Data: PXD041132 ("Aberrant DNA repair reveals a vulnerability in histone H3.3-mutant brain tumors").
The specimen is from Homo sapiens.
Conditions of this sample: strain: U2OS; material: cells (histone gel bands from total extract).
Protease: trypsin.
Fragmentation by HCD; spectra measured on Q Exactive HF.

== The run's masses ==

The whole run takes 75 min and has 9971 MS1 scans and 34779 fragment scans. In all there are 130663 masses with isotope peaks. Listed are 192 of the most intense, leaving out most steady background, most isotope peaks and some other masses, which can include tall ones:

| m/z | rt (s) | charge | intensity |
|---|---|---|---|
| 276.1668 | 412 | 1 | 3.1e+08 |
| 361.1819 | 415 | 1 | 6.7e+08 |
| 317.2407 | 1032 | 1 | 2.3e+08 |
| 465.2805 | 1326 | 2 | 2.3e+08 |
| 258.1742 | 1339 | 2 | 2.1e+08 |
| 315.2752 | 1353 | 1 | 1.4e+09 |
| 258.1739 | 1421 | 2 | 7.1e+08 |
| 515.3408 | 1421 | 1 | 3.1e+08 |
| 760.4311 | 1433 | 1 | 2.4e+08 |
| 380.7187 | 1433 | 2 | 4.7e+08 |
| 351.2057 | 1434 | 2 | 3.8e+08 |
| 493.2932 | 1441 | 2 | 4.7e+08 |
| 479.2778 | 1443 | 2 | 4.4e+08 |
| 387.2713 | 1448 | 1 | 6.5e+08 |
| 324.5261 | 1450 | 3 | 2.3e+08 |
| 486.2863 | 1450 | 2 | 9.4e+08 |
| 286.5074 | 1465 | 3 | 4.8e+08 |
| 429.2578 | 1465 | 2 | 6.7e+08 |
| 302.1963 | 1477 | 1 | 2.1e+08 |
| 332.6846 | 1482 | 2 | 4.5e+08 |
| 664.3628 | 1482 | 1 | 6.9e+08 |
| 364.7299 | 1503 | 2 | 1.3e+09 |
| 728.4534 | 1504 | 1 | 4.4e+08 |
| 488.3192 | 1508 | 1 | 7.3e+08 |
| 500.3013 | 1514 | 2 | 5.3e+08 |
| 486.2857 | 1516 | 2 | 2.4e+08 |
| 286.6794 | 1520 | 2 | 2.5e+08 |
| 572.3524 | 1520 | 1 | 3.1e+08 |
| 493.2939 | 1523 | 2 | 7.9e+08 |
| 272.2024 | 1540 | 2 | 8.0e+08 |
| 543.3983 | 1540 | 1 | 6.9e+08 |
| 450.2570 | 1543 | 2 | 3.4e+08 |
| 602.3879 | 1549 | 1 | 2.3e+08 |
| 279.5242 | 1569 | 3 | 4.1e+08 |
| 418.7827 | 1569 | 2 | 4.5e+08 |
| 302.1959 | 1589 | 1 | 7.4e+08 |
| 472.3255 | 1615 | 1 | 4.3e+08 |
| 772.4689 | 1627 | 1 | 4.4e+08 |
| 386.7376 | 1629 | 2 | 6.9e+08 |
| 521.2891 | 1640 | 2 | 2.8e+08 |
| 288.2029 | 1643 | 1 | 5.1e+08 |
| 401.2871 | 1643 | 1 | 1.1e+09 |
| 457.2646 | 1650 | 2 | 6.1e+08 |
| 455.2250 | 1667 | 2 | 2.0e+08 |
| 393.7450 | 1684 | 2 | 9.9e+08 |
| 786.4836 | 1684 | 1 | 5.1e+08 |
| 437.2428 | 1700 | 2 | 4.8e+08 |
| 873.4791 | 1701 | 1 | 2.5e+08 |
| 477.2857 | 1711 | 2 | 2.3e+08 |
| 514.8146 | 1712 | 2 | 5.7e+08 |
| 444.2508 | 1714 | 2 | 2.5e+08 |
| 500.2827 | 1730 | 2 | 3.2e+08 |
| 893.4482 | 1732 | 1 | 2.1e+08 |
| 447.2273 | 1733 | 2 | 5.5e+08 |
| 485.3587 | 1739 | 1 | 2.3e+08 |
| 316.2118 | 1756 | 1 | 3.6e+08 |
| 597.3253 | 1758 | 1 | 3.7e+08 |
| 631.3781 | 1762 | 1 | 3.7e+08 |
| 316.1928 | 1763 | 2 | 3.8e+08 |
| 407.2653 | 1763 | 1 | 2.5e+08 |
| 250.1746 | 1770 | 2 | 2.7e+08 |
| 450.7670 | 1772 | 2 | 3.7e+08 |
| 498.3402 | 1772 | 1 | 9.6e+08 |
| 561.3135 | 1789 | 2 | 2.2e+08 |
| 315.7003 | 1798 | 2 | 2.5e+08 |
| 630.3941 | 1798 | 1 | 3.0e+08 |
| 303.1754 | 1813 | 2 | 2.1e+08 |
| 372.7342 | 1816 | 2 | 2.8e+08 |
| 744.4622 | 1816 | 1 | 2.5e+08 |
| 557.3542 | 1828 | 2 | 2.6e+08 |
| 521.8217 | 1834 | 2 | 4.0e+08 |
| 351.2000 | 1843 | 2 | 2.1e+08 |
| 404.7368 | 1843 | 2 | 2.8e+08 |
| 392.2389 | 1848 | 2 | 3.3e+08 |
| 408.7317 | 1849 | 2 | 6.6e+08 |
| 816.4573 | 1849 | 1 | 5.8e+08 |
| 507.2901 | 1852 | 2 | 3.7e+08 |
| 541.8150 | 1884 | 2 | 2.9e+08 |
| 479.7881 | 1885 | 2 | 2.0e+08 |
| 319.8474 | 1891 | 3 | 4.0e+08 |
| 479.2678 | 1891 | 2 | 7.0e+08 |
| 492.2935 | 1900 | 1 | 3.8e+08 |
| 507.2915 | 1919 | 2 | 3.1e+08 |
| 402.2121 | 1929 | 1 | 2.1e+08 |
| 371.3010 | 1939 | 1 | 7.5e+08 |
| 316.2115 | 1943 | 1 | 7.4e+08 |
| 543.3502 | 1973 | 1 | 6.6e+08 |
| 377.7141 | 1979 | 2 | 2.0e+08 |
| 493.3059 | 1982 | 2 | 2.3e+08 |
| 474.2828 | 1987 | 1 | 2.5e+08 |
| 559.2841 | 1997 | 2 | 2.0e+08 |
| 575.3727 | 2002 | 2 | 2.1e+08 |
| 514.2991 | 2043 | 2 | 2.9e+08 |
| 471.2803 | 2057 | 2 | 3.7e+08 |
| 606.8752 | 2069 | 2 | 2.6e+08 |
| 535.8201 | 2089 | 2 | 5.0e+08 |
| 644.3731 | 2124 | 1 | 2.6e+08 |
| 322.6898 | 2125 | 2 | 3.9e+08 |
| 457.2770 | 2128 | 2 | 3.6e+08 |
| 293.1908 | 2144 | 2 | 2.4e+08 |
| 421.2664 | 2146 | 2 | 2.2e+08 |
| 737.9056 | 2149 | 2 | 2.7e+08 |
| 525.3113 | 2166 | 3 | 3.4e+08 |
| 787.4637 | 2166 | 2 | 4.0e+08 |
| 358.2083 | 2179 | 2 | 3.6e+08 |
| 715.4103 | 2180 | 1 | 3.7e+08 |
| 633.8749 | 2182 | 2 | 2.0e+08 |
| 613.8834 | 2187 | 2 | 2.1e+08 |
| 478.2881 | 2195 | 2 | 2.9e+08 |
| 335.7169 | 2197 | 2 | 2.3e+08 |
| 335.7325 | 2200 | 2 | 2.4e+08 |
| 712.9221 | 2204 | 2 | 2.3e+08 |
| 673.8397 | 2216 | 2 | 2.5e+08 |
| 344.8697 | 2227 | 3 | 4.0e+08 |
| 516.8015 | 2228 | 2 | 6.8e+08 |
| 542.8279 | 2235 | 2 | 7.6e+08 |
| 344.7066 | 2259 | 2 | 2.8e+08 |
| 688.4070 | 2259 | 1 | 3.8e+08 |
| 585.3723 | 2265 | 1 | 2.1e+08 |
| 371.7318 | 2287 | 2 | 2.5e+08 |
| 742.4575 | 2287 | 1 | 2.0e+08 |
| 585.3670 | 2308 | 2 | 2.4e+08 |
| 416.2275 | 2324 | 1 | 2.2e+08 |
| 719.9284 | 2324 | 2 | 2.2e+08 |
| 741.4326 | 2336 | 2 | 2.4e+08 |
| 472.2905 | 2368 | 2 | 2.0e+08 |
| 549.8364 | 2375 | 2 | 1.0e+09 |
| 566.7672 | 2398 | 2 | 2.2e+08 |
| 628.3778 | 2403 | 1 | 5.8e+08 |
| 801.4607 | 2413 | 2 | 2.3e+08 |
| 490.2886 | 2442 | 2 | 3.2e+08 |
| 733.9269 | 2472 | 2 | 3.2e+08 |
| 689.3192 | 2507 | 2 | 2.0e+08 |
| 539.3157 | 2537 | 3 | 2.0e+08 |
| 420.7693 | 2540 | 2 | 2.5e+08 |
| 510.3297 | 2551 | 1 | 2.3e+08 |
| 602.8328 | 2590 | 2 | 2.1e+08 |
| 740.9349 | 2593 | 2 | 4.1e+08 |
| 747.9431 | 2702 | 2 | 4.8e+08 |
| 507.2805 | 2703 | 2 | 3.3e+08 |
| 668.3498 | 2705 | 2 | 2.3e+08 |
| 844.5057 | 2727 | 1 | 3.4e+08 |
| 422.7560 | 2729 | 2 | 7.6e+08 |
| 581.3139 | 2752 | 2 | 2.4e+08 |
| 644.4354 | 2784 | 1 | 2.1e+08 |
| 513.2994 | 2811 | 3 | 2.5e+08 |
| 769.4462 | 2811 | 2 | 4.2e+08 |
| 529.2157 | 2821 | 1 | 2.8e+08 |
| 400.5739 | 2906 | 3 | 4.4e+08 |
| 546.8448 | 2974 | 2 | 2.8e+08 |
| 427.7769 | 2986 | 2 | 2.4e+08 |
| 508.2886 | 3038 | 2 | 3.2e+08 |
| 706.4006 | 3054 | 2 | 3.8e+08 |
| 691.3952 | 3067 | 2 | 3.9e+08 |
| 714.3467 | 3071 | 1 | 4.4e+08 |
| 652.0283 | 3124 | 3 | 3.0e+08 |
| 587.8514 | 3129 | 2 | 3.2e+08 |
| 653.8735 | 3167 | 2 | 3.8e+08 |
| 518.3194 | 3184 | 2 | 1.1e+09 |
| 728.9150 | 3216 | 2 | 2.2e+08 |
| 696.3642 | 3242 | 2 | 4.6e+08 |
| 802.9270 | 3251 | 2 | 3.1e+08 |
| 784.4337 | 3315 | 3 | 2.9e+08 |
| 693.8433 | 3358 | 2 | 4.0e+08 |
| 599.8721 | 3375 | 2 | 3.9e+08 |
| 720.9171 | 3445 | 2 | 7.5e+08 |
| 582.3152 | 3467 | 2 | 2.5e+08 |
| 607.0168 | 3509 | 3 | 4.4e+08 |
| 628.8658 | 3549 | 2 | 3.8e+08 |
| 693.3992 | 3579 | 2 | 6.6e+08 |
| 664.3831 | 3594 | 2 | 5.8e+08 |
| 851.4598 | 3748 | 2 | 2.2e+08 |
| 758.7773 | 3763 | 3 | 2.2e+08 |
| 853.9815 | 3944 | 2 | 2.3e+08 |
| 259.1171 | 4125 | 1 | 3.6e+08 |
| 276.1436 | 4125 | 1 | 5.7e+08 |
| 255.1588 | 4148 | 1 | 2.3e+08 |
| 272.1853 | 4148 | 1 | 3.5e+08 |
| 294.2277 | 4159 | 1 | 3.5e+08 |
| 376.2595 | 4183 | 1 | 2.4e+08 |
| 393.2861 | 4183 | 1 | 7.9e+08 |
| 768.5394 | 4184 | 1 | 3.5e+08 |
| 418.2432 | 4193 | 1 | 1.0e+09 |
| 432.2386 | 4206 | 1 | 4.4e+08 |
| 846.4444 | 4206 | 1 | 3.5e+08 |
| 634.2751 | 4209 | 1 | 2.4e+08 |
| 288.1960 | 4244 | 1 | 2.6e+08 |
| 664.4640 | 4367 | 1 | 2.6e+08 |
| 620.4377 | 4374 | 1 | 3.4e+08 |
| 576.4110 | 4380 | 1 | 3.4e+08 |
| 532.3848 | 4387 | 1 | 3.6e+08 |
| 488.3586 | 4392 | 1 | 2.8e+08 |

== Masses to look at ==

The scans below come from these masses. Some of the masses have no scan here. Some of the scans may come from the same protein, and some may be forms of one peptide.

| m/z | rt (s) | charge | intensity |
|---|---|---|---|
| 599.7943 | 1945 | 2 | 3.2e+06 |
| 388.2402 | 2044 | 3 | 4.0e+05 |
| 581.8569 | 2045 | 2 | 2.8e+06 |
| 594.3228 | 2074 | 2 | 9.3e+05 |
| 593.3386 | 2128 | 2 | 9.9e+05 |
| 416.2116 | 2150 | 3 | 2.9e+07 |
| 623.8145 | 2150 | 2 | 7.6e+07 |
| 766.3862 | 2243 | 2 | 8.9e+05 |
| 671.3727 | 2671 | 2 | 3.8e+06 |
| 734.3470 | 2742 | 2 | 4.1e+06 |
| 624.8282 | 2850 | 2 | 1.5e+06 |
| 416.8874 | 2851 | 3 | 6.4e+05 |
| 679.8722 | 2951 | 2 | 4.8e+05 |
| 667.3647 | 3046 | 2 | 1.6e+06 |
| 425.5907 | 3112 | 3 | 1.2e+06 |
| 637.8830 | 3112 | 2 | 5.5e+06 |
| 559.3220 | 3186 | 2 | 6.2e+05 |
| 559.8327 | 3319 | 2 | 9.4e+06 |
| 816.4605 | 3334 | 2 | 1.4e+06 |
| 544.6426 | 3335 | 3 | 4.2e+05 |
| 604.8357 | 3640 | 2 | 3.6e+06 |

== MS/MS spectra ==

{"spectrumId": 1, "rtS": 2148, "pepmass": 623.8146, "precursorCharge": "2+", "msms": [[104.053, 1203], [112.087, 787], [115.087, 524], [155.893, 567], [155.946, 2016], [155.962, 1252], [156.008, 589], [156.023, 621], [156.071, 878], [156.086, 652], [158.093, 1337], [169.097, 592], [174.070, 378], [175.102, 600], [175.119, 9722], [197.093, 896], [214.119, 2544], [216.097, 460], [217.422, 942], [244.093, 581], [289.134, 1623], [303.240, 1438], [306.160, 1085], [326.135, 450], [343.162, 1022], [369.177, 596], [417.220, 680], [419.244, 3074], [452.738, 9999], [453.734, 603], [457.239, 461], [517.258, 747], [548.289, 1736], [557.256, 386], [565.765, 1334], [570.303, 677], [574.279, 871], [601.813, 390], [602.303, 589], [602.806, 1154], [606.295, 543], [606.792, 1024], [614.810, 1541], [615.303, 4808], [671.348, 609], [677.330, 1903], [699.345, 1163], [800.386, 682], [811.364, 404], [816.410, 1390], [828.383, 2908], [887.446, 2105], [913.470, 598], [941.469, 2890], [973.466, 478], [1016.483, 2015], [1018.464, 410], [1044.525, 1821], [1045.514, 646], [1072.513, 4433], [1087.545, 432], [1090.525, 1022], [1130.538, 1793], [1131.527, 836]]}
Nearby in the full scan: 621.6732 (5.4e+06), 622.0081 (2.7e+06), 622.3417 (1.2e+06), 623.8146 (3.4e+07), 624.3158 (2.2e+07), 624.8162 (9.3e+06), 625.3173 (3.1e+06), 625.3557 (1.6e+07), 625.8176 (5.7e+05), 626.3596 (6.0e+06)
Proposed peptide: VNEAREELMR
Confidence in the match: near certain, 99%
Annotated peaks:
- 175.119: y1
- 306.160: y2
- 419.244: y3
- 548.289: y4
- 677.330: y5
- 417.220: y6++
- 452.738: y7++
- 517.258: y8++
- 574.279: y9++
- 214.119: b2
- 343.162: b3
- 570.303: b5
- 699.345: b6
- 828.383: b7
- 941.469: b8
- 1072.513: b9
- 158.093: y1-NH3
- 289.134: y2-NH3
- 816.410: y6-NH3
- 887.446: y7-NH3
- 1016.483: y8-NH3
- 1130.538: y9-NH3
- 565.765: y9-NH3++
- 197.093: b2-NH3
- 326.135: b3-NH3
- 811.364: b7-NH3
- 671.348: a6
- 800.386: a7
- 913.470: a8
- 614.810: precursor-H2O++
- 615.303: precursor-NH3++
- 216.097: internal NE-CO
- 244.093: internal NE
- 104.053: Imm-M
- 112.087: Imm-R-NH3

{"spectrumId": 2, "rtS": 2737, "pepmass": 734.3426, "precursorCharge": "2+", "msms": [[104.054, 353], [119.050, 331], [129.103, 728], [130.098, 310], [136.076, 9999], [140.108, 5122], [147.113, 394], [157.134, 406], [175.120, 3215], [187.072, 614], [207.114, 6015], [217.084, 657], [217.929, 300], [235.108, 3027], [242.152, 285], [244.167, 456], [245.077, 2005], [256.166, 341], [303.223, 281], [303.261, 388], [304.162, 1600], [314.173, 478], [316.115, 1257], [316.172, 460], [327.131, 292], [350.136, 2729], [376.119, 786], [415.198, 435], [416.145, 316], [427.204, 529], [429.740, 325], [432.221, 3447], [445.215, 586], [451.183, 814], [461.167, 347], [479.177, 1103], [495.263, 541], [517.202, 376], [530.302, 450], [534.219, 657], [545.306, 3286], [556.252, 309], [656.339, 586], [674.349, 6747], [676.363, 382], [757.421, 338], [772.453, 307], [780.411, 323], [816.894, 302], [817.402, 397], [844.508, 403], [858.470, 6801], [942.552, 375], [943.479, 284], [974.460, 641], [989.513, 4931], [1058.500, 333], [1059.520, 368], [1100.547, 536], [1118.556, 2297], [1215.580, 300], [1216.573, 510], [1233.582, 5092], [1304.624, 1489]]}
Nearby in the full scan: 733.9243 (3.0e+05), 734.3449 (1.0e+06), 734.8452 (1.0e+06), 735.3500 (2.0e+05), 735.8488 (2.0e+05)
Proposed peptide: YADEMK(+56.03)EIQER
Confidence in the match: very likely, 90%
Annotated peaks:
- 175.120: y1
- 304.162: y2
- 432.221: y3
- 545.306: y4
- 674.349: y5
- 858.470: y6
- 429.740: y6++
- 989.513: y7
- 495.263: y7++
- 1118.556: y8
- 1233.582: y9
- 1304.624: y10
- 235.108: b2
- 350.136: b3
- 479.177: b4
- 415.198: y3-NH3
- 656.339: y5-H2O
- 1100.547: y8-H2O
- 1215.580: y9-H2O
- 461.167: b4-H2O
- 207.114: a2
- 451.183: a4
- 187.072: internal AD
- 217.084: internal DE-CO
- 242.152: internal IQ
- 245.077: internal DE
- 314.173: internal K(+56.03)E
- 316.115: internal ADE
- 316.172: internal MK(+56.03)
- 376.119: internal DEM
- 427.204: internal EMK(+56.03)-H2O
- 445.215: internal EMK(+56.03)
- 104.054: Imm-M
- 136.076: Imm-Y

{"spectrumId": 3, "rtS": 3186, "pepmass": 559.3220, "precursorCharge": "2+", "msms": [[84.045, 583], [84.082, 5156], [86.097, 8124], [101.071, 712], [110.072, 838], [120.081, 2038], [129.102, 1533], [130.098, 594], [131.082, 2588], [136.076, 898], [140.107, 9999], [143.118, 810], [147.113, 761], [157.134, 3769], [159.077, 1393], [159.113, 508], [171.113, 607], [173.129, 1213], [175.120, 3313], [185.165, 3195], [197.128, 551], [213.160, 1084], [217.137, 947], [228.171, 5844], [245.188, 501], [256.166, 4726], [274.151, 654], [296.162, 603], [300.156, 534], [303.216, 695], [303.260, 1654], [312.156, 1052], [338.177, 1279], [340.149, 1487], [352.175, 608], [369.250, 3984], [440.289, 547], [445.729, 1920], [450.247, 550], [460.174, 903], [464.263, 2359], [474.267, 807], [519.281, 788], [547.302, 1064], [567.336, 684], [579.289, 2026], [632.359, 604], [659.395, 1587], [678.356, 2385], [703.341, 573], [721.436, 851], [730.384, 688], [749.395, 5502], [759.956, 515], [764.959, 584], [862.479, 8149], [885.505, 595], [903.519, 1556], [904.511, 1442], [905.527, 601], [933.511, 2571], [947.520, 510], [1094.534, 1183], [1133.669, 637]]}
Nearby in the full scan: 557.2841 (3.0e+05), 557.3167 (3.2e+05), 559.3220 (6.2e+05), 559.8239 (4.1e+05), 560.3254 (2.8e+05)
Proposed peptide: K(+56.03)ALAVDAAFR
Confidence in the match: very likely, 90%
Annotated peaks:
- 175.120: y1
- 464.263: y4
- 579.289: y5
- 678.356: y6
- 749.395: y7
- 862.479: y8
- 933.511: y9
- 256.166: b2
- 369.250: b3
- 440.289: b4
- 157.134: a1
- 228.171: a2
- 143.118: internal AV-CO
- 171.113: internal AV
- 86.097: Imm-L/I
- 120.081: Imm-F

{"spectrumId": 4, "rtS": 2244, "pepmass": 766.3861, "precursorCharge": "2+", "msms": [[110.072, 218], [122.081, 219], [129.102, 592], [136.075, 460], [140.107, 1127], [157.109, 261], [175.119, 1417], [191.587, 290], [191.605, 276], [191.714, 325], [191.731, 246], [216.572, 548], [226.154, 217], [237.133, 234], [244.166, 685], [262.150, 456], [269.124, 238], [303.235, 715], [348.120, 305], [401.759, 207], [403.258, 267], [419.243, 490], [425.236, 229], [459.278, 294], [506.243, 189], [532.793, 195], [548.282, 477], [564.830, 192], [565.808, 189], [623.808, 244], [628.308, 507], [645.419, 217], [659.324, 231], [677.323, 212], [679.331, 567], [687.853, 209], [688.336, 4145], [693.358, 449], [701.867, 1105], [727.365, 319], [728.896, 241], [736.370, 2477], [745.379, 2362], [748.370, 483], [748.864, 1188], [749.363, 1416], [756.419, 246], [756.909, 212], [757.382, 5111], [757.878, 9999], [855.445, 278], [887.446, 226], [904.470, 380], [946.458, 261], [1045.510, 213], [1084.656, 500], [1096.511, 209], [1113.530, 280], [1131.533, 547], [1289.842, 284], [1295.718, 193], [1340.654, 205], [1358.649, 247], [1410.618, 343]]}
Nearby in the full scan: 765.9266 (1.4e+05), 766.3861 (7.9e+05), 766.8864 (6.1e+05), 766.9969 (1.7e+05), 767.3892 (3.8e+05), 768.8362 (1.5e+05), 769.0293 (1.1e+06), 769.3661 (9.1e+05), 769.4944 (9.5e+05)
Against scan 1, the neutral mass is about 285.14 Da heavier. Recurring here: scan 1's y1, y3, y4 and y5. Shifted by that mass: that scan's b3 to 628.308 (b5 here), b5 to 855.445 (b7 here), b7 to 1113.530 (b9 here).
Proposed peptide: ERVNEAREELMR
Confidence in the match: near certain, 99%
Annotated peaks:
- 175.119: y1
- 419.243: y3
- 548.282: y4
- 677.323: y5
- 904.470: y7
- 701.867: y11++
- 628.308: b5
- 855.445: b7
- 1113.530: b9
- 679.331: b11++
- 157.109: y1-H2O
- 659.324: y5-H2O
- 887.446: y7-NH3
- 693.358: y11-NH3++
- 269.124: b2-NH3
- 1096.511: b9-NH3
- 757.382: precursor-H2O++
- 757.878: precursor-NH3++

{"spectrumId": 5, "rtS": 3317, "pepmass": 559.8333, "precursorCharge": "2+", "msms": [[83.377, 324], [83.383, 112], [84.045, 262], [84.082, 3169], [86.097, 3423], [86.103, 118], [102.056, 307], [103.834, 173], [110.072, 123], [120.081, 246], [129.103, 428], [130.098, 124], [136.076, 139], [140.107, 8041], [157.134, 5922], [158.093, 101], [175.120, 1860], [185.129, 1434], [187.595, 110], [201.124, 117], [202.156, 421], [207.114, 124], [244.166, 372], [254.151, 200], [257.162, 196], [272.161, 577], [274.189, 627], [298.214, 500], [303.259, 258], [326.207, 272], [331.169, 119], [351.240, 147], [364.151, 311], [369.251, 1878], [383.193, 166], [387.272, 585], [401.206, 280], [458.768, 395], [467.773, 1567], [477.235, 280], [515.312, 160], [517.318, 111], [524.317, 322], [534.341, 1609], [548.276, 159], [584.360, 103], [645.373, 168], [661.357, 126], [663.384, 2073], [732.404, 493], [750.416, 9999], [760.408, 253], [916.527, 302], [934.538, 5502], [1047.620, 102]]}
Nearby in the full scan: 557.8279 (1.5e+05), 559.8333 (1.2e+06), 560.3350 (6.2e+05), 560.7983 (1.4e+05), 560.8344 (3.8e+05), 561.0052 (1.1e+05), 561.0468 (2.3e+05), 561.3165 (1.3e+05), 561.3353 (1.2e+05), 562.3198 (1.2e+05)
Proposed peptide: ALK(+56.03)SEFLVR
Confidence in the match: very likely, 90%
Annotated peaks:
- 175.120: y1
- 274.189: y2
- 387.272: y3
- 534.341: y4
- 663.384: y5
- 750.416: y6
- 934.538: y7
- 467.773: y7++
- 1047.620: y8
- 524.317: y8++
- 185.129: b2
- 369.251: b3
- 158.093: y1-NH3
- 257.162: y2-NH3
- 517.318: y4-NH3
- 645.373: y5-H2O
- 916.527: y7-H2O
- 458.768: y7-H2O++
- 515.312: y8-H2O++
- 351.240: b3-H2O
- 157.134: a2
- 244.166: internal K(+56.03)S-CO
- 254.151: internal K(+56.03)S-H2O
- 272.161: internal K(+56.03)S
- 298.214: internal LK(+56.03)
- 364.151: internal SEF
- 383.193: internal K(+56.03)SE-H2O
- 401.206: internal K(+56.03)SE
- 477.235: internal SEFL
- 548.276: internal K(+56.03)SEF
- 84.045: Imm-E-H2O
- 86.097: Imm-L/I
- 102.056: Imm-E
- 120.081: Imm-F

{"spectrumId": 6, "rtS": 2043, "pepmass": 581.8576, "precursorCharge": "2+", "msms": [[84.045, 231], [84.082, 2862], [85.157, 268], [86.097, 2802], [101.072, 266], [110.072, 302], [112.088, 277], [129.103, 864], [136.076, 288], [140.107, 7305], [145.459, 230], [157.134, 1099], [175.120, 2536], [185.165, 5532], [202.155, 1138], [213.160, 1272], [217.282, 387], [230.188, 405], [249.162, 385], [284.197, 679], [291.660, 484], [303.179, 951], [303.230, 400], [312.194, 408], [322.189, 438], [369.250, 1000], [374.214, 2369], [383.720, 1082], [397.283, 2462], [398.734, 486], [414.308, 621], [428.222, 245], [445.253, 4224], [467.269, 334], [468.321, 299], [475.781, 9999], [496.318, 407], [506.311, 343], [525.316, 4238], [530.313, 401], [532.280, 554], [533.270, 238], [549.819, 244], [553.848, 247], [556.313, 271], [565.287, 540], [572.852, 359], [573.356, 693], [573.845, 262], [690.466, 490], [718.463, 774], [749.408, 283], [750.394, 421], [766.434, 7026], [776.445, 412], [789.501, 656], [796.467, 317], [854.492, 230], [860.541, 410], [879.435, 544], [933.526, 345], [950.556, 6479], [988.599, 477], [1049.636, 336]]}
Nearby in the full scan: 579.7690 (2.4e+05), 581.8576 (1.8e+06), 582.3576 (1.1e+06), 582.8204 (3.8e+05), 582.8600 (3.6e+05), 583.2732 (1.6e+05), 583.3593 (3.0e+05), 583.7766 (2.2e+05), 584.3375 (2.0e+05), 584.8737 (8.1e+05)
Proposed peptide: LVK(+56.03)K(+56.03)HAAQR
Confidence in the match: very likely, 90%
Annotated peaks:
- 175.120: y1
- 303.179: y2
- 374.214: y3
- 445.253: y4
- 291.660: y5++
- 766.434: y6
- 383.720: y6++
- 950.556: y7
- 475.781: y7++
- 525.316: y8++
- 213.160: b2
- 397.283: b3
- 718.463: b5
- 789.501: b6
- 860.541: b7
- 988.599: b8
- 428.222: y4-NH3
- 565.287: y5-NH3
- 749.408: y6-NH3
- 933.526: y7-NH3
- 467.269: y7-NH3++
- 185.165: a2
- 690.466: a5
- 572.852: precursor-H2O++
- 284.197: internal VK(+56.03)
- 322.189: internal K(+56.03)H
- 369.250: internal K(+56.03)K(+56.03)
- 468.321: internal VK(+56.03)K(+56.03)
- 506.311: internal K(+56.03)K(+56.03)H
- 84.045: Imm-Q-NH3
- 86.097: Imm-L/I
- 101.072: Imm-Q
- 110.072: Imm-H
- 112.088: Imm-R-NH3

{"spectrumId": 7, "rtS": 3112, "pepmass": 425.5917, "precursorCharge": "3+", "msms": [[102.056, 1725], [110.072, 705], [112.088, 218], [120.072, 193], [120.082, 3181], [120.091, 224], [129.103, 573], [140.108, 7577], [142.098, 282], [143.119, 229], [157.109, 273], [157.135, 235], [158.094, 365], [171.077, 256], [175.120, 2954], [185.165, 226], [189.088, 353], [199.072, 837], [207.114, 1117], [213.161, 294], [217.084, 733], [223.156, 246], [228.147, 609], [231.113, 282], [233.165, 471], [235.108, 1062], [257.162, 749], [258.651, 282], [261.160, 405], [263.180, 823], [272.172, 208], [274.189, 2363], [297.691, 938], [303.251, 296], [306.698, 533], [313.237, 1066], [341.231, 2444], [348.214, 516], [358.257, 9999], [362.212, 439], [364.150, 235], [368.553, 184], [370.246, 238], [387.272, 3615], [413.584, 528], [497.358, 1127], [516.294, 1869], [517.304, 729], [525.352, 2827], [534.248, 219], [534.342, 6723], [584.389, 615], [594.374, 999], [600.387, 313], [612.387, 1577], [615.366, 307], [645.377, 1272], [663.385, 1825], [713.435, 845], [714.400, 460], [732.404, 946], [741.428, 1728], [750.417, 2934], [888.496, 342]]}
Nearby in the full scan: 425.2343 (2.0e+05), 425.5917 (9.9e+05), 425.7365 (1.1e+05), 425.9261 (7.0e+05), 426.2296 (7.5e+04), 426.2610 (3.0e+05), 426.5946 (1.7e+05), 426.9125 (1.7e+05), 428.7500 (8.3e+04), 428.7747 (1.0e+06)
Compared with scan 5, this peptide measures about 156.10 Da heavier. Shared peaks include that scan's y1, y2, y3, y4, y5 and y6. Moved by the same mass: that scan's b2 to 341.231 (b3 here), b3 to 525.352 (b4 here).
Proposed peptide: RALK(+56.03)SEFLVR
Confidence in the match: very likely, 90%
Annotated peaks:
- 175.120: y1
- 274.189: y2
- 387.272: y3
- 534.342: y4
- 663.385: y5
- 750.417: y6
- 228.147: b2
- 341.231: b3
- 525.352: b4
- 263.180: b4++
- 612.387: b5
- 306.698: b5++
- 741.428: b6
- 888.496: b7
- 157.109: y1-H2O
- 158.094: y1-NH3
- 257.162: y2-NH3
- 370.246: y3-NH3
- 645.377: y5-H2O
- 732.404: y6-H2O
- 594.374: b5-H2O
- 297.691: b5-H2O++
- 362.212: b6-H2O++
- 313.237: a3
- 497.358: a4
- 584.389: a5
- 713.435: a6
- 185.165: internal LV-CO
- 189.088: internal SE-CO
- 199.072: internal SE-H2O
- 213.161: internal LV
- 217.084: internal SE
- 233.165: internal FL-CO
- 261.160: internal FL
- 364.150: internal SEF
- 102.056: Imm-E
- 112.088: Imm-R-NH3
- 120.082: Imm-F

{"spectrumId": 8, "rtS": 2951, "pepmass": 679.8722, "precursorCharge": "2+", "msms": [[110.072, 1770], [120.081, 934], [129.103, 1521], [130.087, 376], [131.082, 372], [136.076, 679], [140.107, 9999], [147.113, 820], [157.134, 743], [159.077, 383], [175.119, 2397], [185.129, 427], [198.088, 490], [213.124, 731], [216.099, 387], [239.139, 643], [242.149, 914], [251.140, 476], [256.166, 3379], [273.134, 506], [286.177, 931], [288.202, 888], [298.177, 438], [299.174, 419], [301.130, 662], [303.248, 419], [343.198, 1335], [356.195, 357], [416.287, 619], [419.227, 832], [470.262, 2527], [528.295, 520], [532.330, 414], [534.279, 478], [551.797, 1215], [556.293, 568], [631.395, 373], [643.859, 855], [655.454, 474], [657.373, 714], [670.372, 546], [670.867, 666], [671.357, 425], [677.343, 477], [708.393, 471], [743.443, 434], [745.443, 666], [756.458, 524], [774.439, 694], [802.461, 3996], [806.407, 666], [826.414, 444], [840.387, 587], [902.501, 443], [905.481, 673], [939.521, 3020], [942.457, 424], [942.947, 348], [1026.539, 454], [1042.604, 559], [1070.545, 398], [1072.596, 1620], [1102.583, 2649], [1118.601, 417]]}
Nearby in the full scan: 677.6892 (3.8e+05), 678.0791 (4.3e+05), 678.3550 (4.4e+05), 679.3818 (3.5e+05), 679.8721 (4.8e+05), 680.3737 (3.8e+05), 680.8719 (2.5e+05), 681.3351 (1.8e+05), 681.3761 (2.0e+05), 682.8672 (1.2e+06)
Proposed peptide: AK(+56.03)YHGNVMLLR isolated at M+1
Confidence in the match: very likely, 90%
Annotated peaks:
- 175.119: y1
- 288.202: y2
- 532.330: y4
- 631.395: y5
- 745.443: y6
- 802.461: y7
- 939.521: y8
- 470.262: y8++
- 1102.583: y9
- 551.797: y9++
- 643.859: y10++
- 256.166: b2
- 419.227: b3
- 556.293: b4
- 826.414: b7
- 1070.545: b9
- 239.139: b2-NH3
- 528.295: a4
- 670.372: precursor-H2O++
- 670.867: precursor-NH3++
- 273.134: internal YH-CO
- 301.130: internal YH
- 110.072: Imm-H
- 136.076: Imm-Y

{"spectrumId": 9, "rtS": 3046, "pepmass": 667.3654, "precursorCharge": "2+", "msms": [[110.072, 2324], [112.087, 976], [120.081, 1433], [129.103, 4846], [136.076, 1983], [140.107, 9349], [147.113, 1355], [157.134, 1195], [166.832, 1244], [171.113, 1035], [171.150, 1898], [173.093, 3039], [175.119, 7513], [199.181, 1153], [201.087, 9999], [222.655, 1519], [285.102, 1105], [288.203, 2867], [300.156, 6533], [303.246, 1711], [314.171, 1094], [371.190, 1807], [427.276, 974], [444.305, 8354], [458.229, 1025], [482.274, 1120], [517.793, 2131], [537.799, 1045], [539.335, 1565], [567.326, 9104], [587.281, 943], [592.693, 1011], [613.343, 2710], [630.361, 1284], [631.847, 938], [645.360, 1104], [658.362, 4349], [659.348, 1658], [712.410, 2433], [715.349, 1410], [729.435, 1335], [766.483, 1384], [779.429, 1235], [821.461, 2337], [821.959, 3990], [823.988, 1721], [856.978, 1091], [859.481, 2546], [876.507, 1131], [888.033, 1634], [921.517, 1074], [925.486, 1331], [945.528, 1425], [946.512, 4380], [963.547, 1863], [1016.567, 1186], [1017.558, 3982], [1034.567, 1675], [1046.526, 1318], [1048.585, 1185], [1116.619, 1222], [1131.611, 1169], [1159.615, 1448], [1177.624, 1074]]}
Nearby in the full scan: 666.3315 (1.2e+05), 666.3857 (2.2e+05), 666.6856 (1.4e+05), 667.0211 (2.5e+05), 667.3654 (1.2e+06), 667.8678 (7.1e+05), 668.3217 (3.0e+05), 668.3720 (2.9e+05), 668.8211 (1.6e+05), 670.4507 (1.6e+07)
Proposed peptide: AEVASFVADRLR
Confidence in the match: near certain, 99%
Annotated peaks:
- 175.119: y1
- 288.203: y2
- 444.305: y3
- 729.435: y6
- 876.507: y7
- 963.547: y8
- 482.274: y8++
- 1034.567: y9
- 517.793: y9++
- 567.326: y10++
- 631.847: y11++
- 201.087: b2
- 300.156: b3
- 371.190: b4
- 458.229: b5
- 1046.526: b10
- 1159.615: b11
- 427.276: y3-NH3
- 613.343: y5-NH3
- 712.410: y6-NH3
- 859.481: y7-NH3
- 945.528: y8-H2O
- 946.512: y8-NH3
- 1016.567: y9-H2O
- 1017.558: y9-NH3
- 1116.619: y10-NH3
- 587.281: b6-H2O
- 173.093: a2
- 658.362: precursor-H2O++
- 171.113: internal VA
- 112.087: Imm-R-NH3
- 120.081: Imm-F

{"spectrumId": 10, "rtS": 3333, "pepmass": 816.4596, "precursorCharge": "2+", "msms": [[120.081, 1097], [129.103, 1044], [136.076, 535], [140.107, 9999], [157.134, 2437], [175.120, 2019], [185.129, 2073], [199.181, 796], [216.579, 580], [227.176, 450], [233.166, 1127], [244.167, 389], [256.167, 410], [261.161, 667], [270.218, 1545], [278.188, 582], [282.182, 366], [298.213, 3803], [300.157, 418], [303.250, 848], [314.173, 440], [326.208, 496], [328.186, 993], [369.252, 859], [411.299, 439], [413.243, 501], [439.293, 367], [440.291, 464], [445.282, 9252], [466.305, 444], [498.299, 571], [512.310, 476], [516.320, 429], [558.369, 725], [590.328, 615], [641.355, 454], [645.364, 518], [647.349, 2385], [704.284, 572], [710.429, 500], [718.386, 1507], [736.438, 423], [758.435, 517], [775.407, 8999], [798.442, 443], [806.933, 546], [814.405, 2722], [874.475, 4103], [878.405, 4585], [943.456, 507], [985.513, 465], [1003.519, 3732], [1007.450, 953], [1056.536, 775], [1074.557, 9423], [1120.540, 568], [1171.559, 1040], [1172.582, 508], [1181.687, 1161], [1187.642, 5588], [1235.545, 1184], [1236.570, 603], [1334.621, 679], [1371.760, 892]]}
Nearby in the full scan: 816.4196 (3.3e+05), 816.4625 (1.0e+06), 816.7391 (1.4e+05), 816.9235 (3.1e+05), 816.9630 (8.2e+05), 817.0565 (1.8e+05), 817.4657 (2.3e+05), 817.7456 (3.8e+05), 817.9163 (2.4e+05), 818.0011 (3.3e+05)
Proposed peptide: FLK(+56.03)IAEVGAGGSK(+56.03)SR
Confidence in the match: very likely, 90%
Annotated peaks:
- 175.120: y1
- 590.328: y5
- 647.349: y6
- 718.386: y7
- 775.407: y8
- 874.475: y9
- 1003.519: y10
- 1074.557: y11
- 1187.642: y12
- 1371.760: y13
- 261.161: b2
- 445.282: b3
- 558.369: b4
- 985.513: y10-H2O
- 1056.536: y11-H2O
- 233.166: a2
- 157.134: internal IA-CO
- 185.129: internal IA
- 270.218: internal LK(+56.03)-CO
- 298.213: internal LK(+56.03)
- 300.157: internal AEV
- 314.173: internal IAE
- 369.252: internal K(+56.03)IA
- 411.299: internal LK(+56.03)I
- 413.243: internal IAEV
- 120.081: Imm-F

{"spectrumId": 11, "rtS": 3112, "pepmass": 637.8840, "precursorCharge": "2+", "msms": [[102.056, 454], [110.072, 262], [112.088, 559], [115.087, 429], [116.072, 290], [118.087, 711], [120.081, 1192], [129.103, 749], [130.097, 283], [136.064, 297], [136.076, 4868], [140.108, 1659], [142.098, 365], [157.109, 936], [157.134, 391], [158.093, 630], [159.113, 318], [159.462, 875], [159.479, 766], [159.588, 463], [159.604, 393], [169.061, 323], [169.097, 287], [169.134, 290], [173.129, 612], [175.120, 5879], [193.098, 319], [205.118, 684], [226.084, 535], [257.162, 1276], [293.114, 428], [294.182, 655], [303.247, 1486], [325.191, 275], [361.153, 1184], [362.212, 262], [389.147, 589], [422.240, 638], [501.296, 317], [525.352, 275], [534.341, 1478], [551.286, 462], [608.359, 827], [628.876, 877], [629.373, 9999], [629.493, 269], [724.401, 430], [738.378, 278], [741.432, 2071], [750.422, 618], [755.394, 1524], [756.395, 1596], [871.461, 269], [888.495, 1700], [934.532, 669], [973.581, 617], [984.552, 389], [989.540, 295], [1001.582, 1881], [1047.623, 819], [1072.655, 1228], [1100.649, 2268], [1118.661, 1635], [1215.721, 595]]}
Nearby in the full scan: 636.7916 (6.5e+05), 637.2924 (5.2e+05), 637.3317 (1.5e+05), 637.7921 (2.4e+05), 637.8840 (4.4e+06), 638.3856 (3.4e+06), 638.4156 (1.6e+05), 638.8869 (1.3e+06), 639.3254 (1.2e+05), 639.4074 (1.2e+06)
Same neutral mass as scan 7, at another charge and at about the same time. Recurring here: scan 7's b4, b6, b7, y1, y4 and y6.
Proposed peptide: RALK(+56.03)SEFLVR
Confidence in the match: very likely, 90%
Annotated peaks:
- 175.120: y1
- 534.341: y4
- 750.422: y6
- 934.532: y7
- 1047.623: y8
- 1118.661: y9
- 525.352: b4
- 741.432: b6
- 888.495: b7
- 1001.582: b8
- 501.296: b8++
- 1100.649: b9
- 157.109: y1-H2O
- 158.093: y1-NH3
- 257.162: y2-NH3
- 724.401: b6-NH3
- 362.212: b6-H2O++
- 984.552: b8-NH3
- 973.581: a8
- 1072.655: a9
- 628.876: precursor-H2O++
- 629.373: precursor-NH3++
- 102.056: Imm-E
- 112.088: Imm-R-NH3
- 120.081: Imm-F

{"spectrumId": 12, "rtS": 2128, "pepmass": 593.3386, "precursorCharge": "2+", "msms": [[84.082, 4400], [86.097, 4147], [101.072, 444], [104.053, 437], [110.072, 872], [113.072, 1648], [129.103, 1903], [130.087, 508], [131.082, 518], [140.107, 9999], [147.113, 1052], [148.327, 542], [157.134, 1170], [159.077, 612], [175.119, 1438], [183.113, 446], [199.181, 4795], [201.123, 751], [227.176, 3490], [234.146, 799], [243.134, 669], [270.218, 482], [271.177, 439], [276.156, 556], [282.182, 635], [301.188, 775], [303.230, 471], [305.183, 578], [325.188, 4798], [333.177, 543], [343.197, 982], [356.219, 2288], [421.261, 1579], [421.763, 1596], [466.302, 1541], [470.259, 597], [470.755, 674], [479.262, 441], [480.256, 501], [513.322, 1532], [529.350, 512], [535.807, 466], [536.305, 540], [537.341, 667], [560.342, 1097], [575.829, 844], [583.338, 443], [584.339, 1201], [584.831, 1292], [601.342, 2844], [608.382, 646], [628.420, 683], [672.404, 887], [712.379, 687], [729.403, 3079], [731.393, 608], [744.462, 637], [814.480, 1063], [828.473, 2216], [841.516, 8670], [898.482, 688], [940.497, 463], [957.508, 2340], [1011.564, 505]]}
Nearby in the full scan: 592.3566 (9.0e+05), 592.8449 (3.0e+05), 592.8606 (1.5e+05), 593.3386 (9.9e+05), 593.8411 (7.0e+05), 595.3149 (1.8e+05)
Proposed peptide: ASGRGEVGK(+56.03)LR
Confidence in the match: toss-up, 40%
Next best: anything else (toss-up, 60%)
Annotated peaks:
- 175.119: y1
- 529.350: y4
- 628.420: y5
- 814.480: y7
- 159.077: b2
- 898.482: b9
- 1011.564: b10
- 271.177: y2-NH3
- 131.082: a2
- 584.339: precursor-H2O++
- 584.831: precursor-NH3++
- 86.097: Imm-L/I

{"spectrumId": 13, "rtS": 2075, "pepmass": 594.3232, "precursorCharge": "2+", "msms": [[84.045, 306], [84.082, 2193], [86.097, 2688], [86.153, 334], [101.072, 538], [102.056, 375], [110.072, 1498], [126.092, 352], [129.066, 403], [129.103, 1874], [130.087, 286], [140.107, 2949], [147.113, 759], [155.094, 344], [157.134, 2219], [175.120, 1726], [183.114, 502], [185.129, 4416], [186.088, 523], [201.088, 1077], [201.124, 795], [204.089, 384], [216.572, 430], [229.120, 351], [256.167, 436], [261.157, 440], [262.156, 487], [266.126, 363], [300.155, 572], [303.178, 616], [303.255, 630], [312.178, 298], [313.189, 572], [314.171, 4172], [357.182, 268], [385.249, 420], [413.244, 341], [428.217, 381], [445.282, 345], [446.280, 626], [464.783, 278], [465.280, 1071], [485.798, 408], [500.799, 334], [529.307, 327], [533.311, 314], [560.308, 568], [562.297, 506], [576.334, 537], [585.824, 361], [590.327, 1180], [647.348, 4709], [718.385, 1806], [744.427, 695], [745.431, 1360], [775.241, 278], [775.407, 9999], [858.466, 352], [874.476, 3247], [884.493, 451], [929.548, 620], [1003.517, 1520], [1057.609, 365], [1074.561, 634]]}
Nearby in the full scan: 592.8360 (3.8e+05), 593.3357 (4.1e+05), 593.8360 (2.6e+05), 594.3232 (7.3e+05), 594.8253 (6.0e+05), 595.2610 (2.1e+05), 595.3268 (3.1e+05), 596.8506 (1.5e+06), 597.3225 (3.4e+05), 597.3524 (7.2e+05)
Compared with scan 10, this peptide measures about 444.27 Da lighter. Recurring here: that scan's y1, y5, y6, y7, y8, y9, y10 and y11.
Proposed peptide: IAEVGAGGSK(+56.03)SR
Confidence in the match: very likely, 90%
Annotated peaks:
- 175.120: y1
- 262.156: y2
- 533.311: y4
- 590.327: y5
- 647.348: y6
- 718.385: y7
- 775.407: y8
- 874.476: y9
- 1003.517: y10
- 1074.561: y11
- 185.129: b2
- 314.171: b3
- 413.244: b4
- 157.134: a2
- 101.072: internal GA-CO
- 129.066: internal GA
- 186.088: internal GAG
- 201.088: internal AE
- 201.124: internal EV-CO
- 229.120: internal EV
- 300.155: internal AEV
- 84.045: Imm-E-H2O
- 86.097: Imm-L/I
- 102.056: Imm-E

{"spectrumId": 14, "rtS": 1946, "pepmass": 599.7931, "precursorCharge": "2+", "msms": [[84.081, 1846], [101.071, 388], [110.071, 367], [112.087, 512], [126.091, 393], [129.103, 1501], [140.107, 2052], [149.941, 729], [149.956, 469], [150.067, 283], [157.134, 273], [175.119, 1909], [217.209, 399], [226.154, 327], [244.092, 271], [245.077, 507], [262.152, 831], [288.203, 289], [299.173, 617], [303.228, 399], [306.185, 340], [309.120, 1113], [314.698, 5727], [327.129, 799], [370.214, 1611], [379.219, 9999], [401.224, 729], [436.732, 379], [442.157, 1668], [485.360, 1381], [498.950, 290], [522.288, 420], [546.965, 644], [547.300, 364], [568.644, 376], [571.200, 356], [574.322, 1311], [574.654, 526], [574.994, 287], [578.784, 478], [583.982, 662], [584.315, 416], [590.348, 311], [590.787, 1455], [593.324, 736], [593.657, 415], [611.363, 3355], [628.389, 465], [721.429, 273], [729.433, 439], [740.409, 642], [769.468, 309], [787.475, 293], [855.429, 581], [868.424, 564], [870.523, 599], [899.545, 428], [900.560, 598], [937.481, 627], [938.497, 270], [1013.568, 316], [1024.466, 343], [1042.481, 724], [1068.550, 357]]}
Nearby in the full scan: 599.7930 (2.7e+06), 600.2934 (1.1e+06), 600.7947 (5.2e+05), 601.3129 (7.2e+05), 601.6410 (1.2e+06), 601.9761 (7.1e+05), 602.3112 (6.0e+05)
Proposed peptide: (-17.03)-QSQDEPLRSR
Confidence in the match: very likely, 95%
Annotated peaks:
- 175.119: y1
- 262.152: y2
- 628.389: y5
- 314.698: y5++
- 379.219: y6++
- 436.732: y7++
- 327.129: b3
- 442.157: b4
- 571.200: b5
- 1024.466: b9
- 401.224: y3-NH3
- 611.363: y5-NH3
- 306.185: y5-NH3++
- 740.409: y6-NH3
- 370.214: y6-H2O++
- 855.429: y7-NH3
- 309.120: b3-H2O
- 590.787: precursor-H2O++
- 244.092: internal QD
- 245.077: internal DE
- 101.071: Imm-Q
- 112.087: Imm-R-NH3

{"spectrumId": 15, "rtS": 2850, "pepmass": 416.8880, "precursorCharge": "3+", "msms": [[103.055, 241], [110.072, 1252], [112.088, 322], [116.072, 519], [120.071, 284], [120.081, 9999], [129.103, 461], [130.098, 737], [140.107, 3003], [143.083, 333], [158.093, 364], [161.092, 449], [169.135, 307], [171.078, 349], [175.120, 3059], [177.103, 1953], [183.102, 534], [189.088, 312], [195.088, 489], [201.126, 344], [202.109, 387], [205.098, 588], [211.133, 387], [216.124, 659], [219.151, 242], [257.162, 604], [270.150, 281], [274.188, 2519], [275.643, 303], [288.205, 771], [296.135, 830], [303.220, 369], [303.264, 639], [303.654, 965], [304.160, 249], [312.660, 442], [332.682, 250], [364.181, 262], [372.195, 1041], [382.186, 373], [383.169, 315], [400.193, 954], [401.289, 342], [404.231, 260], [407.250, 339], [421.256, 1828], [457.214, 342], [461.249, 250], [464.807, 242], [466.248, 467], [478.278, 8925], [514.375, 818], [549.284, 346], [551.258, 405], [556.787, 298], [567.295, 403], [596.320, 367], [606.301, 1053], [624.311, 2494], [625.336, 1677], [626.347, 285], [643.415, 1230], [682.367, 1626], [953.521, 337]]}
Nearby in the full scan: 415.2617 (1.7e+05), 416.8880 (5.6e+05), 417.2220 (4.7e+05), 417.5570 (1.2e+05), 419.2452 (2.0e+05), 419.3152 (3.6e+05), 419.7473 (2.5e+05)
Proposed peptide: TGHSK(+56.03)GFGFVR
Confidence in the match: very likely, 90%
Annotated peaks:
- 175.120: y1
- 274.188: y2
- 421.256: y3
- 211.133: y3++
- 478.278: y4
- 682.367: y6
- 953.521: y8
- 296.135: b3
- 383.169: b4
- 567.295: b5
- 624.311: b6
- 312.660: b6++
- 158.093: y1-NH3
- 257.162: y2-NH3
- 404.231: y3-NH3
- 461.249: y4-NH3
- 549.284: b5-H2O
- 606.301: b6-H2O
- 303.654: b6-H2O++
- 596.320: a6
- 177.103: internal GF-CO
- 195.088: internal GH
- 205.098: internal GF
- 110.072: Imm-H
- 112.088: Imm-R-NH3
- 120.081: Imm-F

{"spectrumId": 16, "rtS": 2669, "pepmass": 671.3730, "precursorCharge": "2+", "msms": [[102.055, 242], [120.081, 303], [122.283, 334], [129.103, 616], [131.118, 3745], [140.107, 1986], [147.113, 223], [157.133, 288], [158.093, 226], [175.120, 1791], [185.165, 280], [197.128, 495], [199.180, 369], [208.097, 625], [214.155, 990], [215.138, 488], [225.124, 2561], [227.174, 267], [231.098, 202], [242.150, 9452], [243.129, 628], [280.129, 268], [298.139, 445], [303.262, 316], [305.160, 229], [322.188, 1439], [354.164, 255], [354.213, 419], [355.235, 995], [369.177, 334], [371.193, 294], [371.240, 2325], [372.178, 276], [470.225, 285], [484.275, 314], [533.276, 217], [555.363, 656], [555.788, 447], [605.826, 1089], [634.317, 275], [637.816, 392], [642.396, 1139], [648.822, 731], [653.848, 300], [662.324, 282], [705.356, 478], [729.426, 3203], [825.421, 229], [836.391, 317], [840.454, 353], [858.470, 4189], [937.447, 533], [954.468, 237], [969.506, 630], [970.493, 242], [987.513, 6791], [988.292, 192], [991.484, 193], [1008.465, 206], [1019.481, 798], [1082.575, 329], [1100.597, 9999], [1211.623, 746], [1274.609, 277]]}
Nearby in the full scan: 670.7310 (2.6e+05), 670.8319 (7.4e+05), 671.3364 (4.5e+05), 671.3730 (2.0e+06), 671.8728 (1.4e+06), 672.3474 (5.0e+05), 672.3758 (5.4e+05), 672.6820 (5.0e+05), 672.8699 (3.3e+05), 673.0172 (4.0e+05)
Proposed peptide: LQIEESSK(+56.03)PVR
Confidence in the match: very likely, 90%
Annotated peaks:
- 175.120: y1
- 371.240: y3
- 555.363: y4
- 642.396: y5
- 729.426: y6
- 858.470: y7
- 987.513: y8
- 1100.597: y9
- 242.150: b2
- 355.235: b3
- 484.275: b4
- 158.093: y1-NH3
- 354.213: y3-NH3
- 840.454: y7-H2O
- 969.506: y8-H2O
- 970.493: y8-NH3
- 1211.623: y10-NH3
- 605.826: y10-H2O++
- 225.124: b2-NH3
- 214.155: a2
- 197.128: internal PV
- 354.164: internal IEE-H2O
- 371.193: internal QIE
- 372.178: internal IEE
- 102.055: Imm-E

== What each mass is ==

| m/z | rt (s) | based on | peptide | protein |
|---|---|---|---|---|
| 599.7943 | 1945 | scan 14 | (-17.03)-QSQDEPLRSR | TARDBP |
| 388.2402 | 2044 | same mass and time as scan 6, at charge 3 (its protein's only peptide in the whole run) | LVK(+56.03)K(+56.03)HAAQR | FKBP8 (rests on one peptide) |
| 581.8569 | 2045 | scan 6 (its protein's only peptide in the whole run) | LVK(+56.03)K(+56.03)HAAQR | FKBP8 (rests on one peptide) |
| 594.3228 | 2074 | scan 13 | IAEVGAGGSK(+56.03)SR | PURB |
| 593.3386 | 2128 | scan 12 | ASGRGEVGK(+56.03)LR (only a guess) | GTF2F2, if the peptide is right |
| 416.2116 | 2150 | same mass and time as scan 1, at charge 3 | VNEAREELMR | ARF1 (or a close relative) |
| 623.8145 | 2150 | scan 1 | VNEAREELMR | ARF1 (or a close relative) |
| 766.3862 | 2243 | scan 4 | ERVNEAREELMR | ARF1 (or a close relative) |
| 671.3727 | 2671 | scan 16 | LQIEESSK(+56.03)PVR | GTF2F2 |
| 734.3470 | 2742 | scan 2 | YADEMK(+56.03)EIQER | PURB |
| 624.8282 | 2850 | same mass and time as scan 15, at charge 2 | TGHSK(+56.03)GFGFVR | TARDBP |
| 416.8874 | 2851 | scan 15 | TGHSK(+56.03)GFGFVR | TARDBP |
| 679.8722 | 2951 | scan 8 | AK(+56.03)YHGNVMLLR isolated at M+1 | FASN |
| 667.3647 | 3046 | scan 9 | AEVASFVADRLR | SAC3D1 |
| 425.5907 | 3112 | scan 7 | RALK(+56.03)SEFLVR | PURB (or a close relative) |
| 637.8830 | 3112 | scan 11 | RALK(+56.03)SEFLVR | PURB (or a close relative) |
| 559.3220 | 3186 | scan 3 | K(+56.03)ALAVDAAFR | SAC3D1 |
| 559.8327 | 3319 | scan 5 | ALK(+56.03)SEFLVR | PURB (or a close relative) |
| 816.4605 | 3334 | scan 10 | FLK(+56.03)IAEVGAGGSK(+56.03)SR | PURB |
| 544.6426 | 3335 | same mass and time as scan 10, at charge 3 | FLK(+56.03)IAEVGAGGSK(+56.03)SR | PURB |
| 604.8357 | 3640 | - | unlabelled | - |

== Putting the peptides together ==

- Scans 1 and 4: 2 peptides of ADP-ribosylation factor 1 (ARF1, P84077). These scans cover residues 98-109 of its 181 residues. Each could also come from a close relative.
- Scans 2, 5, 7, 10, 11 and 13: 5 peptides of Transcriptional regulator protein Pur-beta (PURB, Q96QR8). These scans cover residues 58-72, 117-126 and 275-285 of its 312 residues. 2 of the peptides could also come from a close relative.
- Scans 3 and 9: 2 peptides of SAC3 domain-containing protein 1 (SAC3D1, A6NKF1). These scans cover residues 141-152 and 261-270 of its 404 residues.
- Scans 14 and 15: 2 peptides of TAR DNA-binding protein 43 (TARDBP, Q13148). These scans cover residues 141-151 and 182-191 of its 414 residues.